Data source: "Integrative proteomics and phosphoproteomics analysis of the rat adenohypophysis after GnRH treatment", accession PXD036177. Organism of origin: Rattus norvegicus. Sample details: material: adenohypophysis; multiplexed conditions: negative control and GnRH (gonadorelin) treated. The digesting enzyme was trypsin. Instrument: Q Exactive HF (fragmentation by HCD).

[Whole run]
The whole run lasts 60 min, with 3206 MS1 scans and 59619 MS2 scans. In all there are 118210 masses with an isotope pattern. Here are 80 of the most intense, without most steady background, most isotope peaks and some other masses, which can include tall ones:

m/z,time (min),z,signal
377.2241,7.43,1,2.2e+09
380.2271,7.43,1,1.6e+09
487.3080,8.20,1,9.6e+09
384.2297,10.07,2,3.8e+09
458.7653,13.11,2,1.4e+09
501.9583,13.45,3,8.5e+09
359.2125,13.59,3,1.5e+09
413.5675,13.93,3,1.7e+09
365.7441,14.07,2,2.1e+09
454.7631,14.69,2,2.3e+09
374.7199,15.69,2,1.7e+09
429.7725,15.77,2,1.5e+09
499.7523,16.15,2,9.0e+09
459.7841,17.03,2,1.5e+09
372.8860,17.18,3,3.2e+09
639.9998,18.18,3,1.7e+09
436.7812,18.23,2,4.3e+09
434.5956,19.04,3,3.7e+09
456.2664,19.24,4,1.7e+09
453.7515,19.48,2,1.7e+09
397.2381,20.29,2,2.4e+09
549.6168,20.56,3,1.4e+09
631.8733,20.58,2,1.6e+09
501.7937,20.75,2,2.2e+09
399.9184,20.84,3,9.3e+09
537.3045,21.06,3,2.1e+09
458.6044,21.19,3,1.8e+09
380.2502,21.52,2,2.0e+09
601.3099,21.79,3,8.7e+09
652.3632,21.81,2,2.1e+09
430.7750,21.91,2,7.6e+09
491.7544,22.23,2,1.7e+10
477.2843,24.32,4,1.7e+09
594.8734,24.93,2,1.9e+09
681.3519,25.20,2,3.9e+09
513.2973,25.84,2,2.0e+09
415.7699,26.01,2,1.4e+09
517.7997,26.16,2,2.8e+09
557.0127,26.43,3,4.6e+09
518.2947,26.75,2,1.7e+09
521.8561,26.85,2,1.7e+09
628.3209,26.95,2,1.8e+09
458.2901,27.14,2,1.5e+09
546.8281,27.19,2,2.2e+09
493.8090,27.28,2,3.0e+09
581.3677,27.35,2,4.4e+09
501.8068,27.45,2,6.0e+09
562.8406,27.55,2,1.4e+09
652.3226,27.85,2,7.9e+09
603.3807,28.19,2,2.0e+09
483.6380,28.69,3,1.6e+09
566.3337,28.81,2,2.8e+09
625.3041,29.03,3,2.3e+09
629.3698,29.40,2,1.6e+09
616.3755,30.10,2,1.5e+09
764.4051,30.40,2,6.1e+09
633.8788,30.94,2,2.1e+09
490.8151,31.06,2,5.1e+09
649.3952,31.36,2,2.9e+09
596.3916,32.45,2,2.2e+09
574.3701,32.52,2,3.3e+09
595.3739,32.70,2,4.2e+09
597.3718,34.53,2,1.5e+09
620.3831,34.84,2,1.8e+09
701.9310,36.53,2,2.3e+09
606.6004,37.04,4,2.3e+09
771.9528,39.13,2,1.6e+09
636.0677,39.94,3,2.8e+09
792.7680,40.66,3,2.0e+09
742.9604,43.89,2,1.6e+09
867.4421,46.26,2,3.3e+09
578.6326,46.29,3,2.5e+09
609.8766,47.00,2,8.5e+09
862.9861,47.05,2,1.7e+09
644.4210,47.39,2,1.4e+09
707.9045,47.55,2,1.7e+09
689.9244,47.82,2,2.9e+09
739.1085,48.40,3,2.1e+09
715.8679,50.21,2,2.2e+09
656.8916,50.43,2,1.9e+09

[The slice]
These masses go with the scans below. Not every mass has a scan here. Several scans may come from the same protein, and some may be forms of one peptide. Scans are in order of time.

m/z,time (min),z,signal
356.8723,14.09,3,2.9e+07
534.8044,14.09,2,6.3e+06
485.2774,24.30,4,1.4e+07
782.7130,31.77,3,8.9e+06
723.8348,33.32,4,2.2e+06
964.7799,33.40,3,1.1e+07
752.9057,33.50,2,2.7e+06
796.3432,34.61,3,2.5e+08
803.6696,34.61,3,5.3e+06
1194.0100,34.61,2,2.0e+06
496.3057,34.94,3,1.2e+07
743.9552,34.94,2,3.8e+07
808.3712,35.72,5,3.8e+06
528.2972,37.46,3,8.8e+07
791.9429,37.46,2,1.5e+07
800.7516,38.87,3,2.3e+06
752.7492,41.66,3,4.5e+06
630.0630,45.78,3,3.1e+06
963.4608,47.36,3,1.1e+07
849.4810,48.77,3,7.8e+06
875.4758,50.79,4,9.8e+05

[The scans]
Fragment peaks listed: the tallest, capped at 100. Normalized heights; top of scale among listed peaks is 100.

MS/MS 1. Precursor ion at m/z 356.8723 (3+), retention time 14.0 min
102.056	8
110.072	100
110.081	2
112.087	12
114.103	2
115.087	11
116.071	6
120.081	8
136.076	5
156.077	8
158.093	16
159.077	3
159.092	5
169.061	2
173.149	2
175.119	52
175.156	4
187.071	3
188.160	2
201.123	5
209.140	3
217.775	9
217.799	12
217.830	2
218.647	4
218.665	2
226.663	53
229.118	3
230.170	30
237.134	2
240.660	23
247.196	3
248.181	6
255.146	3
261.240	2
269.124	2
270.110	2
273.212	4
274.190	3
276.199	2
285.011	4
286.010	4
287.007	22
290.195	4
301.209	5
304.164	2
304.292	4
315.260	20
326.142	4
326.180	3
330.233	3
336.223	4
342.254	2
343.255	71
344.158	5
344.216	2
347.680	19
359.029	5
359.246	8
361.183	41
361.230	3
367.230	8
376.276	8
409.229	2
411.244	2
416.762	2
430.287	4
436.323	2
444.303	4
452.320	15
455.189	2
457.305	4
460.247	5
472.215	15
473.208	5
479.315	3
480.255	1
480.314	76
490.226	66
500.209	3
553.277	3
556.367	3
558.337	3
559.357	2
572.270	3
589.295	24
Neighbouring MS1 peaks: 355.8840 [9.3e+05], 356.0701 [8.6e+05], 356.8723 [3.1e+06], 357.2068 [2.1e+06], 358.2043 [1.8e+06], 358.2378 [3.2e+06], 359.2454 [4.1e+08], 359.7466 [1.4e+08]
Proposed peptides:
  [+229.1629]-LHVEGER 98%
Protein: Laminin subunit beta-1 (Lamb1, A0A8I5ZQ25)
Labelled peaks: 102.056 is Imm-E | 110.072 is Imm-H | 112.087 is Imm-R-17 | 158.093 is y1-17 | 159.077 is internal-EG-28 | 169.061 is internal-EG-18 | 175.119 is y1 | 187.071 is internal-EG | 201.123 is internal-VE-28 | 209.140 is internal-HV-28 | 229.118 is internal-VE | 230.170 is intact tag | 237.134 is internal-HV | 240.660 is b2^2 | 290.195 is b3^2 | 304.164 is y2 | 315.260 is a1 | 343.255 is b1 | 344.158 is y3-17 | 361.183 is y3 | 452.320 is a2 | 472.215 is y4-18 | 480.314 is b2 | 490.226 is y4 | 572.270 is y5-17 | 589.295 is y5

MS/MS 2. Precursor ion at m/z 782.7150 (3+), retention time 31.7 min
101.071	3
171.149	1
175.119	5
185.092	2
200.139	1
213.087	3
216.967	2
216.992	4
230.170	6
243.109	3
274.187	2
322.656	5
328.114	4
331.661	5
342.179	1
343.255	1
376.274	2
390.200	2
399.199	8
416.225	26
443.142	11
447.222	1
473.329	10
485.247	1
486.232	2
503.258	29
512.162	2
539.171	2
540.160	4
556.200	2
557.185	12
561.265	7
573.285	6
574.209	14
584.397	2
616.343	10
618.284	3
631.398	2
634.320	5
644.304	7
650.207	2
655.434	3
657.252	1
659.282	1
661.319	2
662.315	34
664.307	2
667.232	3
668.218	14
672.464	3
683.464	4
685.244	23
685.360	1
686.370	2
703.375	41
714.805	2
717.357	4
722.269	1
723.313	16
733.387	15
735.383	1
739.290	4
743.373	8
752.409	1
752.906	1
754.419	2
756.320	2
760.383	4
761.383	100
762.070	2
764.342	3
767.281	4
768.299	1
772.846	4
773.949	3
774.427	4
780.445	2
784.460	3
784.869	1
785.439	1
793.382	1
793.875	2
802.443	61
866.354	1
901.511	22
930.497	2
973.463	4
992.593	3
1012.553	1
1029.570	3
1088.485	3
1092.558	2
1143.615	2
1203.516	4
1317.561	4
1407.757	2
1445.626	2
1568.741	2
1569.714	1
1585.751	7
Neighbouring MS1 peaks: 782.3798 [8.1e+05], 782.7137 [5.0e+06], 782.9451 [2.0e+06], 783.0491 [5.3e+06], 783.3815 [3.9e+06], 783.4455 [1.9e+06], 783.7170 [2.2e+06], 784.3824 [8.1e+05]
Proposed peptides:
  [+229.1629]-C[+57.0215]GNTVPDDDNQVVSLSPGSR 99%
Protein: Laminin subunit beta-1 (Lamb1, A0A8I5ZQ25)
Labelled peaks: 101.071 is Imm-Q | 175.119 is y1 | 185.092 is internal-SP | 213.087 is internal-PD | 230.170 is intact tag | 243.109 is internal-NQ | 328.114 is internal-PDD | 342.179 is internal-NQV | 390.200 is b1 | 399.199 is y4-17 | 416.225 is y4 | 443.142 is internal-PDDD | 447.222 is b2 | 485.247 is y5-18 | 486.232 is y5-17 | 503.258 is y5 | 557.185 is internal-PDDDN | 561.265 is b3 | 616.343 is y6 | 634.320 is a4 | 644.304 is b4-18 | 662.315 is b4 | 685.244 is internal-PDDDNQ | 685.360 is y7-18 | 703.375 is y7 | 733.387 is a5 | 743.373 is b5-18 | 761.383 is b5 | 784.869 is y15-17^2 | 793.382 is y15^2 | 802.443 is y8 | 901.511 is y9 | 973.463 is b7 | 1012.553 is y10-17 | 1029.570 is y10 | 1088.485 is b8 | 1143.615 is y11 | 1203.516 is b9 | 1317.561 is b10 | 1445.626 is b11 | 1585.751 is y15

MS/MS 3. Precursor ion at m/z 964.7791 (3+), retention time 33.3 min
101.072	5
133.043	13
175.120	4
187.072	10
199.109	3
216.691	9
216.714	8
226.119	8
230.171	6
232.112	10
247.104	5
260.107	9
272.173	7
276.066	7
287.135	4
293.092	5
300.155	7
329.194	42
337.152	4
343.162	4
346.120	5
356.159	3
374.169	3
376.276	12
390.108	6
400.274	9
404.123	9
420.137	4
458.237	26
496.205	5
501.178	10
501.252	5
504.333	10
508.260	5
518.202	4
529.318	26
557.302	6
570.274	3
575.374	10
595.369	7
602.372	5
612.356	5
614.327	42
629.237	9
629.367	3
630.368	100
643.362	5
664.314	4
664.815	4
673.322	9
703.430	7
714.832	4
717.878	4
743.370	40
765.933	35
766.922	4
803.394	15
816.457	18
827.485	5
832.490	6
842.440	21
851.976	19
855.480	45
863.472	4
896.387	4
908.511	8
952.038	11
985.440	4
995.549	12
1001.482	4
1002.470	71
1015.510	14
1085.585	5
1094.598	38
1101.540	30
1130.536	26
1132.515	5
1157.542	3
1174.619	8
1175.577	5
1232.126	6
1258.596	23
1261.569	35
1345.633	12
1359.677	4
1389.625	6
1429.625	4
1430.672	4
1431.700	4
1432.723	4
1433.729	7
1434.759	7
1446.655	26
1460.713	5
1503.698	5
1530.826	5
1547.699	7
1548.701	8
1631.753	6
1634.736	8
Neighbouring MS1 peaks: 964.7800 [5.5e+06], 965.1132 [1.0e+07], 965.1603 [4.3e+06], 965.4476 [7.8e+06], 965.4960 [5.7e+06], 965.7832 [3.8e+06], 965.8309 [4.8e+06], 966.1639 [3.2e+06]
Proposed peptides:
  [+229.1629]-GIETPQC[+57.0215]DQSTGQC[+57.0215]VC[+57.0215]VEGVEGPR 99%
Protein: Laminin subunit beta-1 (Lamb1, A0A8I5ZQ25)
Labelled peaks: 101.072 is Imm-Q | 133.043 is Imm-C(cam) | 175.120 is y1 | 187.072 is internal-EG | 199.109 is internal-TP | 226.119 is internal-PQ | 230.171 is intact tag | 232.112 is internal-C[+57.0215]V-28 | 260.107 is internal-C[+57.0215]V | 272.173 is y2 | 276.066 is internal-C[+57.0215]D | 287.135 is internal-TGQ | 329.194 is y3 | 343.162 is internal-GVEG | 346.120 is internal-GQC[+57.0215] | 374.169 is internal-QSTG | 400.274 is b2 | 404.123 is internal-QC[+57.0215]D | 420.137 is internal-C[+57.0215]VC[+57.0215] | 458.237 is y4 | 501.178 is internal-PQC[+57.0215]D | 529.318 is b3 | 557.302 is y5 | 602.372 is a4 | 612.356 is b4-18 | 614.327 is y6 | 629.237 is internal-PQC[+57.0215]DQ | 630.368 is b4 | 743.370 is y7 | 827.485 is a6 | 842.440 is y8 | 855.480 is b6 | 985.440 is y9-17 | 1002.470 is y9 | 1015.510 is b7 | 1101.540 is y10 | 1130.536 is b8 | 1258.596 is b9 | 1261.569 is y11 | 1345.633 is b10 | 1389.625 is y12 | 1446.655 is precursor^2 | 1503.698 is b12 | 1547.699 is y14 | 1548.701 is y14 isotope | 1631.753 is b13 | 1634.736 is y15

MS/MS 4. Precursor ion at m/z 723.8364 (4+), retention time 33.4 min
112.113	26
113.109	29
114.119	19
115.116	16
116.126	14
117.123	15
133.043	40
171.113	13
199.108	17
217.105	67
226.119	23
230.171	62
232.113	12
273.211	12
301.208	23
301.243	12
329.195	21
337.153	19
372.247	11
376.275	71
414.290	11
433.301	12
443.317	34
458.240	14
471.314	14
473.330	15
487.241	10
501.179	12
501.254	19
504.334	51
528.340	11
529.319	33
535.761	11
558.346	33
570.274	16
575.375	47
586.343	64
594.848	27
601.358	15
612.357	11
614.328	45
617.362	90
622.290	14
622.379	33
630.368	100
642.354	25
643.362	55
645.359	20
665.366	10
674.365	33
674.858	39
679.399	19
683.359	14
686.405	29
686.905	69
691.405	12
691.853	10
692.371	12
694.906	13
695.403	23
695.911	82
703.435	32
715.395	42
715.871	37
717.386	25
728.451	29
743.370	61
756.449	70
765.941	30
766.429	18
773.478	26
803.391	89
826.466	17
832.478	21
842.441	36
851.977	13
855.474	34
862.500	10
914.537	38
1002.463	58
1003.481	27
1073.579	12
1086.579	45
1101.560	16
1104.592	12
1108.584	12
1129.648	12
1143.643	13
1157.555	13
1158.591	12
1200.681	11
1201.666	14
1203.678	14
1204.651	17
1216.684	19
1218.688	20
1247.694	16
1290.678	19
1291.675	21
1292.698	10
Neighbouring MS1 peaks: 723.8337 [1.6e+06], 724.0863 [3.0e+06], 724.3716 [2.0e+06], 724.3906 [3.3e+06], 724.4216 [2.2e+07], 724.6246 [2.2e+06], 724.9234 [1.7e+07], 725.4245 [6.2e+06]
Same neutral mass as scan 3, in a different charge state and at about the same time. The peaks in common include that scan's b4, b6, y3, y4, y6, y7, y8 and y9.
Proposed peptides:
  [+229.1629]-GIETPQC[+57.0215]DQSTGQC[+57.0215]VC[+57.0215]VEGVEGPR 90%
Protein: Laminin subunit beta-1 (Lamb1, A0A8I5ZQ25)
Labelled peaks: 133.043 is Imm-C(cam) | 230.171 is intact tag | 329.195 is y3 | 458.240 is y4 | 529.319 is b3 | 612.357 is b4-18 | 614.328 is y6 | 622.290 is y11-18^2 | 630.368 is b4 | 743.370 is y7 | 842.441 is y8 | 855.474 is b6 | 1002.463 is y9

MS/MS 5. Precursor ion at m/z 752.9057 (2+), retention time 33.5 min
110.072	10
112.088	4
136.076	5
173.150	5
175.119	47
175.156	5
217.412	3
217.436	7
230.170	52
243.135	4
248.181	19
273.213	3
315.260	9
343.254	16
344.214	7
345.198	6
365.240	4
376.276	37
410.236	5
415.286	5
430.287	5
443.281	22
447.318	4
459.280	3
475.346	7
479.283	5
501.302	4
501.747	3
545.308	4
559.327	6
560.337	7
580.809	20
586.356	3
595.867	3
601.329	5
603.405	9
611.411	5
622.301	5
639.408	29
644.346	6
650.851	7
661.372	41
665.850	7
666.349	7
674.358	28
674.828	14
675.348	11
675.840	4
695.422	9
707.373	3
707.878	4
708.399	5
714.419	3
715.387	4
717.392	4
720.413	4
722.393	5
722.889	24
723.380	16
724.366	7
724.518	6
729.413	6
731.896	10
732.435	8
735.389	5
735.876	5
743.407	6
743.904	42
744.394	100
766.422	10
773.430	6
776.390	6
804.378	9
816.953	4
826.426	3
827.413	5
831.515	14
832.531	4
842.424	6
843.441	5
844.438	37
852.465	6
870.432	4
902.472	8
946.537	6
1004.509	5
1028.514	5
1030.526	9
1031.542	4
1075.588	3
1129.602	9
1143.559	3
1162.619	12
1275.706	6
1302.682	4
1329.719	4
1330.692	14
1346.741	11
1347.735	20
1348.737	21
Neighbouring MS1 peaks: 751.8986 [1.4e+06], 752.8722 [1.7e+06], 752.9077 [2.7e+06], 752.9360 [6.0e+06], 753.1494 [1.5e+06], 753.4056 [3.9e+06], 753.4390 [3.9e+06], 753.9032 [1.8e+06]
Proposed peptides:
  [+229.1629]-DRVEDLMLER 98%
Protein: Laminin subunit beta-1 (Lamb1, A0A8I5ZQ25)
Labelled peaks: 112.088 is Imm-R-17 | 175.119 is y1 | 230.170 is intact tag | 345.198 is b1 | 501.302 is b2 | 580.809 is y9^2 | 601.329 is b8^2 | 644.346 is y5-17 | 661.372 is y5 | 665.850 is b9^2 | 666.349 is b9^2 isotope | 729.413 is b4 | 743.904 is precursor-18^2 | 744.394 is precursor-17^2 | 826.426 is b5-18 | 827.413 is b5-17 | 844.438 is b5 | 1004.509 is y8 | 1330.692 is b9
Another precursor seems to contribute: [+229.1629]-LSEDVEQVK[+229.1629] [z=2] - 376.276 is y1 | 430.287 is b2 | 475.346 is y2 | 559.327 is b3 | 603.405 is y3 | 674.358 is b4 | 773.430 is b5 | 831.515 is y5 | 902.472 is b6 | 946.537 is y6 | 1030.526 is b7 | 1075.588 is y7 | 1129.602 is b8 | 1162.619 is y8

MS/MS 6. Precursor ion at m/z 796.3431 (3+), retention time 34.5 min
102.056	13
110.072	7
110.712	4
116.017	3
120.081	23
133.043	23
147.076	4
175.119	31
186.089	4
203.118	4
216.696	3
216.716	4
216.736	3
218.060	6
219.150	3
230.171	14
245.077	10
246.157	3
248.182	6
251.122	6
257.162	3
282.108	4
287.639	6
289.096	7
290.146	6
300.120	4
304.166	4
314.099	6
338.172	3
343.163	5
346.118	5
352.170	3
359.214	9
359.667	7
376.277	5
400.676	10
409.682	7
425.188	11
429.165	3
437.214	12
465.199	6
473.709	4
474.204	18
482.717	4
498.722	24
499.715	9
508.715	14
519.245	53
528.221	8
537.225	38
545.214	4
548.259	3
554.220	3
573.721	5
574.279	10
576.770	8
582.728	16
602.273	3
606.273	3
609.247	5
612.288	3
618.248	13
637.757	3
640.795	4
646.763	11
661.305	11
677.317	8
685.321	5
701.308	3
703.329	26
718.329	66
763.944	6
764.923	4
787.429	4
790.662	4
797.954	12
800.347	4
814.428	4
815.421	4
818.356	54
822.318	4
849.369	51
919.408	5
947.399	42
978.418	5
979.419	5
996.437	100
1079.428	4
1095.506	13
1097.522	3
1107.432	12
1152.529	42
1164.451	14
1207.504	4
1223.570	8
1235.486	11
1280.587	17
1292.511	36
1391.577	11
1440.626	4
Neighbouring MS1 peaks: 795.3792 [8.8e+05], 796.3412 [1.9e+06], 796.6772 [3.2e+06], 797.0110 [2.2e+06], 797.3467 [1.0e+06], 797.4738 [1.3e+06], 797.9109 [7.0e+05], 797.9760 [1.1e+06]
Proposed peptides:
  [+229.1629]-EC[+57.0215]PSDEC[+57.0215]GAGVFMGSHFDR 99%
Protein: Ubiquitin-ribosomal protein eS31 fusion protein (Rps27a, P62982)
Labelled peaks: 102.056 is Imm-E | 110.072 is Imm-H | 120.081 is Imm-F | 133.043 is Imm-C(cam) | 175.119 is y1 | 186.089 is internal-GAG | 218.060 is internal-C[+57.0215]G | 230.171 is intact tag | 245.077 is internal-DE | 282.108 is internal-PSD-18 | 287.639 is y4^2 | 289.096 is internal-C[+57.0215]GA | 290.146 is y2 | 300.120 is internal-PSD | 304.166 is internal-GVF | 346.118 is internal-C[+57.0215]GAG | 359.214 is b1 | 359.667 is y6^2 | 425.188 is y7^2 | 429.165 is internal-PSDE | 437.214 is y3 | 498.722 is y8^2 | 519.245 is b2 | 548.259 is y9^2 | 574.279 is y4 | 576.770 is y10^2 | 612.288 is y11^2 | 640.795 is y12^2 | 661.305 is y5 | 685.321 is b4-18 | 701.308 is y6-17 | 703.329 is b4 | 718.329 is y6 | 790.662 is precursor-17^3 | 800.347 is b5-18 | 818.356 is b5 | 849.369 is y7 | 919.408 is a6 | 947.399 is b6 | 978.418 is y8-18 | 979.419 is y8-17 | 996.437 is y8 | 1095.506 is y9 | 1107.432 is b7 | 1152.529 is y10 | 1164.451 is b8 | 1223.570 is y11 | 1235.486 is b9 | 1280.587 is y12 | 1292.511 is b10 | 1391.577 is b11 | 1440.626 is y13

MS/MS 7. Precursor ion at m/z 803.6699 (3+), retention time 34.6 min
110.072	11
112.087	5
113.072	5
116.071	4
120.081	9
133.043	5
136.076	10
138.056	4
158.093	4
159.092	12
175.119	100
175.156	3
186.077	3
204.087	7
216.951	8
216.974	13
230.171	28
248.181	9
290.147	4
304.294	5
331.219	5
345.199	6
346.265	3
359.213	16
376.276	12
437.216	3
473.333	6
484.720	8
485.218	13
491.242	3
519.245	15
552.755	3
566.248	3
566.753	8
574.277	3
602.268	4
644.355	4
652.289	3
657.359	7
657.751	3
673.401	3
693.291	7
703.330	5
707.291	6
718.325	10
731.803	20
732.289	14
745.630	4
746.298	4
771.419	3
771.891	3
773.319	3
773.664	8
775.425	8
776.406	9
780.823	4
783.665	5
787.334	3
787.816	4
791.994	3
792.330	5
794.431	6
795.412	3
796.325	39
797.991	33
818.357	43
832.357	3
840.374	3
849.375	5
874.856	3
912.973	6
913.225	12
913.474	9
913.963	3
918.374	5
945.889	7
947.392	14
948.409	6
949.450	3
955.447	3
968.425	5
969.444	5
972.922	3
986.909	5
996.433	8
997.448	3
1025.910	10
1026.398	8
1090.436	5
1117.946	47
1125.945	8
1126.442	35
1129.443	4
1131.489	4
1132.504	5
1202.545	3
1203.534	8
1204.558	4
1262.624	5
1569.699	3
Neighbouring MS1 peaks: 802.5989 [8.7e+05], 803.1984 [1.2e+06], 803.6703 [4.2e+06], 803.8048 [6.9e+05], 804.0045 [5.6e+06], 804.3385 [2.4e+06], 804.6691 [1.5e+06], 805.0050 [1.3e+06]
Proposed peptides: unknown

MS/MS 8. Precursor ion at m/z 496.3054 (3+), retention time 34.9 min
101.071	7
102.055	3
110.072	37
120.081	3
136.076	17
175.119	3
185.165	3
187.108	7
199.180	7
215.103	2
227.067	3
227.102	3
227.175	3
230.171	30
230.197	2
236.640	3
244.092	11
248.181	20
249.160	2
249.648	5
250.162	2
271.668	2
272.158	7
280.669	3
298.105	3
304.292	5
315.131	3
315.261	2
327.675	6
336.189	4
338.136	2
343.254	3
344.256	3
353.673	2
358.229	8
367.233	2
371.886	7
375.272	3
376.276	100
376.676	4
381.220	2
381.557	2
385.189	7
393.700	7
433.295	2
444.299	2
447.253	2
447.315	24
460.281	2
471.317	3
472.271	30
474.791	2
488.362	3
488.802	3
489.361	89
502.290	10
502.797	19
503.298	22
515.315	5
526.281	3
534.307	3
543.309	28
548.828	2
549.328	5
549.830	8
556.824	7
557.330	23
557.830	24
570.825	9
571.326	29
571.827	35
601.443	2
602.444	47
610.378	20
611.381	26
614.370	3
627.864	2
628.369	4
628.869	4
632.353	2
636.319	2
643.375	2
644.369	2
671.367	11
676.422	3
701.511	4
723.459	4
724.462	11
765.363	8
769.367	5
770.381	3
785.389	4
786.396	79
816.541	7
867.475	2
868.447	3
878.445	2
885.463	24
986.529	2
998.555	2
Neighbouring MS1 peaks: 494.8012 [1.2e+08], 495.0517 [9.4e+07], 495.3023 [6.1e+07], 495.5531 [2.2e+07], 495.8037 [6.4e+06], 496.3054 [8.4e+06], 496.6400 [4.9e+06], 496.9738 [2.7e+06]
Proposed peptides:
  [+229.1629]-QNAQDVLLK[+229.1629] 99%
Protein: Laminin subunit beta-1 (Lamb1, A0A8I5ZQ25)
Labelled peaks: 101.071 is Imm-Q | 187.108 is internal-DV-28 | 199.180 is internal-LL-28 | 215.103 is internal-DV | 227.175 is internal-LL | 230.171 is intact tag | 244.092 is internal-QD | 315.131 is internal-AQD | 358.229 is b1 | 376.276 is y1 | 472.271 is b2 | 489.361 is y2 | 515.315 is a3 | 526.281 is b3-17 | 543.309 is b3 | 602.444 is y3 | 643.375 is a4 | 671.367 is b4 | 701.511 is y4 | 769.367 is b5-17 | 786.396 is b5 | 816.541 is y5 | 885.463 is b6 | 998.555 is b7

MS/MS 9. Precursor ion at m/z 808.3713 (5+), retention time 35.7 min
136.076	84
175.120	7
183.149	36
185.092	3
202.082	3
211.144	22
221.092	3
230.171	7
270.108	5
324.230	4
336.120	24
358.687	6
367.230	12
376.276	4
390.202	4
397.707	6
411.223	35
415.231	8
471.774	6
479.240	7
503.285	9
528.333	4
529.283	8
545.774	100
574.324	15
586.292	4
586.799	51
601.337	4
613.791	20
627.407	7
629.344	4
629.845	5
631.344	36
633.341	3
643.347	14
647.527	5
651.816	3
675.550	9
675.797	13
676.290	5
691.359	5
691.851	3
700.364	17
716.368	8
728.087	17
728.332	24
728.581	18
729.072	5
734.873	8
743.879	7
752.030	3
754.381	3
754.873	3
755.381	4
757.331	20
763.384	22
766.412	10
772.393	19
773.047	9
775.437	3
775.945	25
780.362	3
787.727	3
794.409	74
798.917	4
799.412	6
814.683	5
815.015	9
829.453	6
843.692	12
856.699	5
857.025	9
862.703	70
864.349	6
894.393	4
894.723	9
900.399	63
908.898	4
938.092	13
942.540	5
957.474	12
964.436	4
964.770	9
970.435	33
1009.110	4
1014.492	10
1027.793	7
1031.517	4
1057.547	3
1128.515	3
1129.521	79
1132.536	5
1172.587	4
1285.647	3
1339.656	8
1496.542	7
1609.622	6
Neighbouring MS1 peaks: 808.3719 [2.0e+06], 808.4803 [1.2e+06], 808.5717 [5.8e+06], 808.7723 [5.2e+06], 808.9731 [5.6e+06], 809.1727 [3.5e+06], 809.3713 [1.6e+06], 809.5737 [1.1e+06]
Proposed peptides:
  [+229.1629]-C[+57.0215]LAGYYGDPIIGSGDHC[+57.0215]RPC[+57.0215]PC[+57.0215]PDGPDSGRQFAR 99%
Protein: Laminin subunit beta-1 (Lamb1, A0A8I5ZQ25)
Labelled peaks: 136.076 is Imm-Y | 175.120 is y1 | 183.149 is internal-PI-28 | 202.082 is internal-GSG | 211.144 is internal-PI | 221.092 is internal-GY | 230.171 is intact tag | 270.108 is internal-GDP | 324.230 is internal-PII | 336.120 is internal-YGD | 390.202 is b1 | 411.223 is y7^2 | 503.285 is b2 | 545.774 is y10^2 | 574.324 is b3 | 631.344 is b4 | 651.816 is y12^2 | 757.331 is y19^3 | 766.412 is a5 | 780.362 is y14^2 | 794.409 is b5 | 814.683 is y21^3 | 815.015 is y21^3 isotope | 843.692 is y22^3 | 862.703 is y23^3 | 900.399 is y24^3 | 908.898 is y16^2 | 938.092 is y25^3 | 957.474 is b6 | 970.435 is y26^3 | 1014.492 is b7 | 1027.793 is y28^3 | 1129.521 is b8 | 1339.656 is b10

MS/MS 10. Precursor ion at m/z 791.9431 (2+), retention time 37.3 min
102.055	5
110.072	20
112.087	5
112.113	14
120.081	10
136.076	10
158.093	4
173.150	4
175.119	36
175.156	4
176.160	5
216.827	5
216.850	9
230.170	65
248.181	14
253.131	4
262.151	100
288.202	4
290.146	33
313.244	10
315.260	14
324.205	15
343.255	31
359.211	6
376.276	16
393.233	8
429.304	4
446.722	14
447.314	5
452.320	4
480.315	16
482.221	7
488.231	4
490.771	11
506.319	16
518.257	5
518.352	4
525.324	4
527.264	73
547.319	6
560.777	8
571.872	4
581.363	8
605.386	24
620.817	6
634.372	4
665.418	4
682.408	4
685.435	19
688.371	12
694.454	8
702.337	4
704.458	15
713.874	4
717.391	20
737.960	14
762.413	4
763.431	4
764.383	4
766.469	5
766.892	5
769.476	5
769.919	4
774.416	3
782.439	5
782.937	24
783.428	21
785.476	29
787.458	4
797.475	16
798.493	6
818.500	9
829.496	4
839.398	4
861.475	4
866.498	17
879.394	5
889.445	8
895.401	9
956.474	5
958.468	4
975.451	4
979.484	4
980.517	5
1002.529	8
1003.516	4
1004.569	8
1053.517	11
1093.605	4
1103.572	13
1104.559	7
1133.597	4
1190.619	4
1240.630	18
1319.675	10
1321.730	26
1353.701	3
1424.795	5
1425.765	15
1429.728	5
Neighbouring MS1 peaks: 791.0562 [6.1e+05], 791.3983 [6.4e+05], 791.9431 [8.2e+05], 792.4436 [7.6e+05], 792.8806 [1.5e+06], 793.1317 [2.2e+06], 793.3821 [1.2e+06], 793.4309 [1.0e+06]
Proposed peptides:
  [+229.1629]-LHTLGDNLLDSR 99%
Protein: Laminin subunit beta-1 (Lamb1, A0A8I5ZQ25)
Labelled peaks: 110.072 is Imm-H | 112.087 is Imm-R-17 | 158.093 is y1-17 | 175.119 is y1 | 230.170 is intact tag | 262.151 is y2 | 315.260 is a1 | 343.255 is b1 | 452.320 is a2 | 480.315 is b2 | 490.771 is b7^2 | 547.319 is b8^2 | 581.363 is b3 | 620.817 is y11^2 | 694.454 is b4 | 717.391 is y6 | 782.937 is precursor-18^2 | 783.428 is precursor-17^2 | 866.498 is b6 | 889.445 is y8 | 1002.529 is y9 | 1093.605 is b8 | 1103.572 is y10 | 1240.630 is y11 | 1321.730 is b10

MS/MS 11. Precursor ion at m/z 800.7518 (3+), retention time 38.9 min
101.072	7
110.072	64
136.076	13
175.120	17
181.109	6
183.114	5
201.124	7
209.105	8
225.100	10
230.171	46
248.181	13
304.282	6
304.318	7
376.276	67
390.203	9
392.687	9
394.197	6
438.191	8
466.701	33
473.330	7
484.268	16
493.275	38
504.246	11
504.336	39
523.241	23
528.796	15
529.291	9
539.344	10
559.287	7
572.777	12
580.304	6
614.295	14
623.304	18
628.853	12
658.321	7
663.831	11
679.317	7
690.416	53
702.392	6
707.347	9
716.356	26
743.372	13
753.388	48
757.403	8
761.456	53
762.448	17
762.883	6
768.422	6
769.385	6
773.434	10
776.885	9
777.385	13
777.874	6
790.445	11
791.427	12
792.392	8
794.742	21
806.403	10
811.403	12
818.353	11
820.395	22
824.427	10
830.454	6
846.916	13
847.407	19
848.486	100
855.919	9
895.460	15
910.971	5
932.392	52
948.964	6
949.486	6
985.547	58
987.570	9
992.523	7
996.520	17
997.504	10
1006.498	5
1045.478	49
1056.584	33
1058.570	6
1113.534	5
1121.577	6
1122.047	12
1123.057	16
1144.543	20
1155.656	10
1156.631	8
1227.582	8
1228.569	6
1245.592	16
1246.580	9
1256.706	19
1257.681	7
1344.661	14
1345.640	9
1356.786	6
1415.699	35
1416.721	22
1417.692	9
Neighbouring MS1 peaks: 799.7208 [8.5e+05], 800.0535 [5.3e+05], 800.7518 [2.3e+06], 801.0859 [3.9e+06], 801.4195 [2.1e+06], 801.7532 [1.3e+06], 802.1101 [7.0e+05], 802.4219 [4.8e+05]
Proposed peptides:
  [+229.1629]-C[+57.0215]GGPGC[+57.0215]GGLVTVAHSAWQK[+229.1629] 99%
Protein: Laminin subunit beta-1 (Lamb1, A0A8I5ZQ25)
Labelled peaks: 101.072 is Imm-Q | 110.072 is Imm-H | 181.109 is internal-AH-28 | 183.114 is internal-VT-18 | 201.124 is internal-VT | 209.105 is internal-AH | 225.100 is internal-HS | 230.171 is intact tag | 376.276 is y1 | 390.203 is b1 | 484.268 is y6-18^2 | 493.275 is y6^2 | 504.246 is b3 | 504.336 is y2 | 528.796 is y7^2 | 628.853 is y9^2 | 658.321 is b5 | 690.416 is y3 | 761.456 is y4 | 776.885 is b14^2 | 777.385 is b14^2 isotope | 794.742 is precursor-18^3 | 811.403 is b15-18^2 | 818.353 is b6 | 820.395 is b15^2 | 846.916 is b16-18^2 | 848.486 is y5 | 855.919 is b16^2 | 932.392 is b8 | 948.964 is b17^2 | 985.547 is y6 | 997.504 is y18-17^2 | 1045.478 is b9 | 1056.584 is y7 | 1144.543 is b10 | 1155.656 is y8 | 1227.582 is b11-18 | 1245.592 is b11 | 1256.706 is y9 | 1344.661 is b12 | 1415.699 is b13

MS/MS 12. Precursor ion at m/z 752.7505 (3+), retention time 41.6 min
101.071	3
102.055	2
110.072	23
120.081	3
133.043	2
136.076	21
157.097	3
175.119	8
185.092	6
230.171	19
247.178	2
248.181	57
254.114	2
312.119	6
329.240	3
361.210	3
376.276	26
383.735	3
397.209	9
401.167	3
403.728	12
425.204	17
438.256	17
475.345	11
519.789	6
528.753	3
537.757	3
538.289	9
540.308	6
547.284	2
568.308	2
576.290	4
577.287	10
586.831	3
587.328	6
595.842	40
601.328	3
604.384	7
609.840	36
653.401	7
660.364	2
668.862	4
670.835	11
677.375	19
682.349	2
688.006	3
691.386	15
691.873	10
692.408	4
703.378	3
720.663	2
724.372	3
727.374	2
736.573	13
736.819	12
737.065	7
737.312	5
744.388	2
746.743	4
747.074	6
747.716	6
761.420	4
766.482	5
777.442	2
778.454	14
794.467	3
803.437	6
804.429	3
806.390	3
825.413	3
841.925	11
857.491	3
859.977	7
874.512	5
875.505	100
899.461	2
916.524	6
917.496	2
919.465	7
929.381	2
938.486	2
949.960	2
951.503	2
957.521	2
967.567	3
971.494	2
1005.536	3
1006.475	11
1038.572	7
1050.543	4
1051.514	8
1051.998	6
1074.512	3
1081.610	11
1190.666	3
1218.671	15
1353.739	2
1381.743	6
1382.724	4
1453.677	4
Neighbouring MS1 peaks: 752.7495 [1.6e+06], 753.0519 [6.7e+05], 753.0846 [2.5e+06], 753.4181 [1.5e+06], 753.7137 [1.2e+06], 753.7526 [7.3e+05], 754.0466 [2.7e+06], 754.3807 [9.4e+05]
Proposed peptides: no reliable match

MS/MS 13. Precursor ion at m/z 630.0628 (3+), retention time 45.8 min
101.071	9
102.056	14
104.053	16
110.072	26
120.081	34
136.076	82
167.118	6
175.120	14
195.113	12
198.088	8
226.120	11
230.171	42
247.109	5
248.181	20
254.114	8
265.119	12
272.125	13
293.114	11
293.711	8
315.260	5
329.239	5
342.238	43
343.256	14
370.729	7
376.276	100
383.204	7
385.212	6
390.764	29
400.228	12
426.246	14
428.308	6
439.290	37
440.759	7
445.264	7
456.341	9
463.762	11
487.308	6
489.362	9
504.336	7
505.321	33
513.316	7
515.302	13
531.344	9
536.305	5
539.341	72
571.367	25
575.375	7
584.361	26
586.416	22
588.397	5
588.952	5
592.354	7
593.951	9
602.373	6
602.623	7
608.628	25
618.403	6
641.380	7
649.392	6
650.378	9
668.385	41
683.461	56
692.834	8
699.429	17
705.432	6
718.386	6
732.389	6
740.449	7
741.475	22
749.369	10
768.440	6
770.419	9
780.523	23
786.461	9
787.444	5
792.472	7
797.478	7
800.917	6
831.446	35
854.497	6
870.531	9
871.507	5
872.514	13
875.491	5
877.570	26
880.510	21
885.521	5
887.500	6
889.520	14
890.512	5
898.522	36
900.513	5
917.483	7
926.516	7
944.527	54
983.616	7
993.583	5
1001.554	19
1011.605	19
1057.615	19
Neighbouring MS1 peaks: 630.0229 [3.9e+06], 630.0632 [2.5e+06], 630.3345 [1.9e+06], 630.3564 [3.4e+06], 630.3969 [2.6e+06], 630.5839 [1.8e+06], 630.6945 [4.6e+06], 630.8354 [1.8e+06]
Proposed peptides:
  [+229.1629]-SGPIVGGTLPPPPIK[+229.1629] 99%
Protein: YTH domain-containing family protein (Ythdf1, F7F2Q6)
Labelled peaks: 230.171 is intact tag | 293.711 is y3^2 | 342.238 is y4^2 | 376.276 is y1 | 390.764 is y5^2 | 439.290 is y6^2 | 489.362 is y2 | 584.361 is b4 | 586.416 is y3 | 683.461 is y4 | 740.449 is b6 | 780.523 is y5 | 797.478 is b7 | 870.531 is a8 | 877.570 is y6 | 880.510 is b8-18 | 898.522 is b8 | 983.616 is a9 | 1011.605 is b9
Another precursor seems to contribute: [+229.1629]-ITSPLMEPSSIEK[+229.1629] [z=3] - 505.321 is y2 | 618.403 is y3 | 705.432 is y4 | 741.475 is b5 | 792.472 is y5 | 872.514 is b6 | 889.520 is y6 | 1001.554 is b7

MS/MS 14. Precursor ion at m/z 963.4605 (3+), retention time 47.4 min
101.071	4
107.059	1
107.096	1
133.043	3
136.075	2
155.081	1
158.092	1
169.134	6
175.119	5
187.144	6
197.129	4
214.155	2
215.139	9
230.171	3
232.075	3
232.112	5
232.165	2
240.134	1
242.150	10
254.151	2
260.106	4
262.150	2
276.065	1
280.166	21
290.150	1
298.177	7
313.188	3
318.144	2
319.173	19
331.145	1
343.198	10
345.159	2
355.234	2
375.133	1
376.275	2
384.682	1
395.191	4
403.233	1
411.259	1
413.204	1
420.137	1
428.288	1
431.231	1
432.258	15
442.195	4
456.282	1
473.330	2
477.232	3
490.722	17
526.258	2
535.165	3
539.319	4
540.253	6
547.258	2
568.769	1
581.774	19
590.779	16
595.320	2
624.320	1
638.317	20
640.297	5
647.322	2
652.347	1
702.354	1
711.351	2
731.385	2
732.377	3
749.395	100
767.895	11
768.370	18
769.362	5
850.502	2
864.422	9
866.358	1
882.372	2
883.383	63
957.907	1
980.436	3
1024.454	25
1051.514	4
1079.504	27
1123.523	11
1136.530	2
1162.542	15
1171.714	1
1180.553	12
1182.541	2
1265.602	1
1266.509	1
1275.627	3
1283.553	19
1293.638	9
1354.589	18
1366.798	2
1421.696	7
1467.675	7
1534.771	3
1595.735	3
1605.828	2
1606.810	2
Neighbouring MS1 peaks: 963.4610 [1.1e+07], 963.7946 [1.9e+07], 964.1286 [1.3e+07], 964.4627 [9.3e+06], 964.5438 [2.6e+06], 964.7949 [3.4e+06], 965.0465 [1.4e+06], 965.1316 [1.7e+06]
Proposed peptides:
  [+229.1629]-SC[+57.0215]YQDPVTLQLAC[+57.0215]VC[+57.0215]DPGYIGSR 99%
Protein: Laminin subunit beta-1 (Lamb1, A0A8I5ZQ25)
Labelled peaks: 101.071 is Imm-Q | 133.043 is Imm-C(cam) | 136.075 is Imm-Y | 155.081 is internal-PG | 158.092 is y1-17 | 169.134 is internal-PV-28 | 175.119 is y1 | 187.144 is internal-TL-28 | 197.129 is internal-PV | 214.155 is internal-LQ-28 | 215.139 is internal-TL | 230.171 is intact tag | 232.075 is internal-AC[+57.0215] | 232.112 is internal-C[+57.0215]V-28 | 242.150 is internal-LQ | 260.106 is internal-C[+57.0215]V | 262.150 is y2 | 276.065 is internal-C[+57.0215]D | 280.166 is internal-PVT-18 | 298.177 is internal-PVT | 313.188 is internal-QLA | 318.144 is internal-PGY | 319.173 is y3 | 331.145 is internal-AC[+57.0215]V | 343.198 is internal-TLQ | 345.159 is internal-LAC[+57.0215] | 355.234 is internal-LQL | 375.133 is internal-VC[+57.0215]D | 411.259 is internal-PVTL | 413.204 is internal-DPVT | 420.137 is internal-C[+57.0215]VC[+57.0215] | 431.231 is internal-PGYI | 432.258 is y4 | 456.282 is internal-TLQL | 477.232 is b2 | 535.165 is internal-C[+57.0215]VC[+57.0215]D | 539.319 is internal-PVTLQ | 595.320 is y5 | 640.297 is b3 | 652.347 is y6 | 731.385 is y7-18 | 749.395 is y7 | 864.422 is y8 | 866.358 is b5-17 | 883.383 is b5 | 980.436 is b6 | 1024.454 is y9 | 1051.514 is a7 | 1079.504 is b7 | 1123.523 is y10 | 1162.542 is b8-18 | 1180.553 is b8 | 1275.627 is b9-18 | 1283.553 is y11 | 1293.638 is b9 | 1354.589 is y12 | 1421.696 is b10 | 1467.675 is y13 | 1534.771 is b11 | 1595.735 is y14 | 1605.828 is b12

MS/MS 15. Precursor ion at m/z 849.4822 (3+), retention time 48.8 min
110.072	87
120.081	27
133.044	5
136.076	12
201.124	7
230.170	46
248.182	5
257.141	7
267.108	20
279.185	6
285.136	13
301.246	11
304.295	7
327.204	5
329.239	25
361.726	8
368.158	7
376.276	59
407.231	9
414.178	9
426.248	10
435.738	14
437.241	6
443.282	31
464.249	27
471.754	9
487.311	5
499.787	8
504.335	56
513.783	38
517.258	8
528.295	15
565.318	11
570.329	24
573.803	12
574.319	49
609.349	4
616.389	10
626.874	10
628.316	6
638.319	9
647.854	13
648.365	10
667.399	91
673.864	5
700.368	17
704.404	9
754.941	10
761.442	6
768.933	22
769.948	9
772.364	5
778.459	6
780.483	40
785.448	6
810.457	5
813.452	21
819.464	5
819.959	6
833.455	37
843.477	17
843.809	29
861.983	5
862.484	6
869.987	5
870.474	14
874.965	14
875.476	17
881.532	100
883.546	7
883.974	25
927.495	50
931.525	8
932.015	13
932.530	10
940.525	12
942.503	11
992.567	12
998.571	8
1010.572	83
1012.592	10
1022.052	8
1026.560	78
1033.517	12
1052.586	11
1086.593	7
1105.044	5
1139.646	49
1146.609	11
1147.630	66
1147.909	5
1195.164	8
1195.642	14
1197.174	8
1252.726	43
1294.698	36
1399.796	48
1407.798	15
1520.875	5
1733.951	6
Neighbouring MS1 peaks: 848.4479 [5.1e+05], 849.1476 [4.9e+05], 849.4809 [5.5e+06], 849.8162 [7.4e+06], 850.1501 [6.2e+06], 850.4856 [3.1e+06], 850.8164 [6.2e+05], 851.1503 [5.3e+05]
Proposed peptides:
  [+229.1629]-VNPC[+57.0215]IGGVILFHETLYQK[+229.1629] 99%
Protein: Fructose-bisphosphate aldolase A (Aldoa, P05065)
Labelled peaks: 110.072 is Imm-H | 120.081 is Imm-F | 133.044 is Imm-C(cam) | 136.076 is Imm-Y | 230.170 is intact tag | 257.141 is internal-FH-28 | 267.108 is internal-HE | 285.136 is internal-FH | 301.246 is a1 | 327.204 is internal-IGGV | 329.239 is b1 | 368.158 is internal-HET | 376.276 is y1 | 414.178 is internal-FHE | 443.282 is b2 | 487.311 is y2-17 | 504.335 is y2 | 565.318 is y7-18^2 | 574.319 is y7^2 | 647.854 is y8^2 | 667.399 is y3 | 700.368 is b4 | 704.404 is y9^2 | 768.933 is b12^2 | 780.483 is y4 | 813.452 is b5 | 833.455 is b13^2 | 843.477 is precursor-18^3 | 843.809 is precursor-17^3 | 870.474 is b6 | 874.965 is b14-18^2 | 875.476 is b14-17^2 | 881.532 is y5 | 883.974 is b14^2 | 927.495 is b7 | 931.525 is b15-18^2 | 932.015 is b15-17^2 | 940.525 is b15^2 | 992.567 is y6-18 | 998.571 is a8 | 1010.572 is y6 | 1022.052 is b16^2 | 1026.560 is b8 | 1052.586 is y16^2 | 1139.646 is b9 | 1147.630 is y7 | 1252.726 is b10 | 1294.698 is y8 | 1399.796 is b11 | 1407.798 is y9 | 1520.875 is y10

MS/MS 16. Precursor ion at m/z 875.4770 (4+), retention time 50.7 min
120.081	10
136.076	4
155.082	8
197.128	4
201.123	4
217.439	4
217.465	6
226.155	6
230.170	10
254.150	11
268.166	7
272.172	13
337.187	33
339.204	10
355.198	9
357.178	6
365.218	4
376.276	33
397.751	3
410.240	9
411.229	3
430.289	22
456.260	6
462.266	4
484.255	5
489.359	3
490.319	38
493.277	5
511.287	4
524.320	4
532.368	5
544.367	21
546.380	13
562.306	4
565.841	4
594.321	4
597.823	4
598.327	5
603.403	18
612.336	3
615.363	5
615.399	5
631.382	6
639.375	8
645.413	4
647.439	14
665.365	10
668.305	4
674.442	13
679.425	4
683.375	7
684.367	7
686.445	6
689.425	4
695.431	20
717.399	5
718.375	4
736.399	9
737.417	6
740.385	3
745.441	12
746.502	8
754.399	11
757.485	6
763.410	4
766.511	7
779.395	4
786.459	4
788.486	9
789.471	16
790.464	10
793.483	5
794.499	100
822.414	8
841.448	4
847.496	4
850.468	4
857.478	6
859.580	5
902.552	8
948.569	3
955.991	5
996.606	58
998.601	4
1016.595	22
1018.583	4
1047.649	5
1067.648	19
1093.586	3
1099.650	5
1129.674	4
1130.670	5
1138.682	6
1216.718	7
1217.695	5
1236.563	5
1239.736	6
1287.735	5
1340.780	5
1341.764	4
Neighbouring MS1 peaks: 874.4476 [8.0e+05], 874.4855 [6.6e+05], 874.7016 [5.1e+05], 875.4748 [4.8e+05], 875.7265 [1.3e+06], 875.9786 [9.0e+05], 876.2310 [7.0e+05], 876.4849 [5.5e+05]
Proposed peptides:
  [+229.1629]-TVPPAVPGVTFLSGGQSEEEASINLN[+0.9840]AINK[+229.1629] 95%
Protein: Fructose-bisphosphate aldolase A (Aldoa, P05065)
Labelled peaks: 120.081 is Imm-F | 230.170 is intact tag | 254.150 is internal-VPG | 268.166 is internal-PAV | 355.198 is internal-PGVT | 365.218 is internal-VPPA | 376.276 is y1 | 430.289 is b2 | 490.319 is y2 | 603.403 is y3 | 674.442 is y4 | 695.431 is b5 | 789.471 is y5 | 794.499 is b6 | 902.552 is y6 | 948.569 is b8 | 1016.595 is y7 | 1047.649 is b9 | 1129.674 is y8 | 1130.670 is b10-18 | 1216.718 is y9

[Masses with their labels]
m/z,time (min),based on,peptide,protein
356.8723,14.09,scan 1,[+229.1629]-LHVEGER,Lamb1
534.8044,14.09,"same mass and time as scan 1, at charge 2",[+229.1629]-LHVEGER,Lamb1
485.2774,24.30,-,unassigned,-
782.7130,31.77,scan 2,[+229.1629]-C[+57.0215]GNTVPDDDNQVVSLSPGSR,Lamb1
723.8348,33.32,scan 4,[+229.1629]-GIETPQC[+57.0215]DQSTGQC[+57.0215]VC[+57.0215]VEGVEGPR,Lamb1
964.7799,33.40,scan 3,[+229.1629]-GIETPQC[+57.0215]DQSTGQC[+57.0215]VC[+57.0215]VEGVEGPR,Lamb1
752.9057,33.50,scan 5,[+229.1629]-DRVEDLMLER,Lamb1
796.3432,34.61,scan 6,[+229.1629]-EC[+57.0215]PSDEC[+57.0215]GAGVFMGSHFDR,Rps27a
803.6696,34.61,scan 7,unassigned,-
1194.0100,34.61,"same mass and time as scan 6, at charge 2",[+229.1629]-EC[+57.0215]PSDEC[+57.0215]GAGVFMGSHFDR,Rps27a
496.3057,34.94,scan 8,[+229.1629]-QNAQDVLLK[+229.1629],Lamb1
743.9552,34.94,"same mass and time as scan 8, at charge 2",[+229.1629]-QNAQDVLLK[+229.1629],Lamb1
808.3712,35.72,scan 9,[+229.1629]-C[+57.0215]LAGYYGDPIIGSGDHC[+57.0215]RPC[+57.0215]PC[+57.0215]PDGPDSGRQFAR,Lamb1
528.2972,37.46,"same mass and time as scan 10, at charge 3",[+229.1629]-LHTLGDNLLDSR,Lamb1
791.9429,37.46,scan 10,[+229.1629]-LHTLGDNLLDSR,Lamb1
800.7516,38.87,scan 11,[+229.1629]-C[+57.0215]GGPGC[+57.0215]GGLVTVAHSAWQK[+229.1629],Lamb1
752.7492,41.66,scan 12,unassigned,-
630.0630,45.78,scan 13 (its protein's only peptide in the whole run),[+229.1629]-SGPIVGGTLPPPPIK[+229.1629],Ythdf1 (rests on one peptide)
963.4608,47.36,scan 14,[+229.1629]-SC[+57.0215]YQDPVTLQLAC[+57.0215]VC[+57.0215]DPGYIGSR,Lamb1
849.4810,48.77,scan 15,[+229.1629]-VNPC[+57.0215]IGGVILFHETLYQK[+229.1629],Aldoa
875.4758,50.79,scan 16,[+229.1629]-TVPPAVPGVTFLSGGQSEEEASINLN[+0.9840]AINK[+229.1629],Aldoa

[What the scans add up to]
- Scans 1, 2, 3, 4, 5, 8, 9, 10, 11 and 14: 9 peptides of Laminin subunit beta-1 (Lamb1, A0A8I5ZQ25). These scans cover residues 288-299, 478-484, 691-710, 946-1002, 1186-1209, 1402-1411, 1473-1491 and 1525-1533 of its 1834 residues.
- Scans 15 and 16: 2 peptides of Fructose-bisphosphate aldolase A (Aldoa, P05065). These scans cover residues 70-87 and 260-289 of its 364 residues.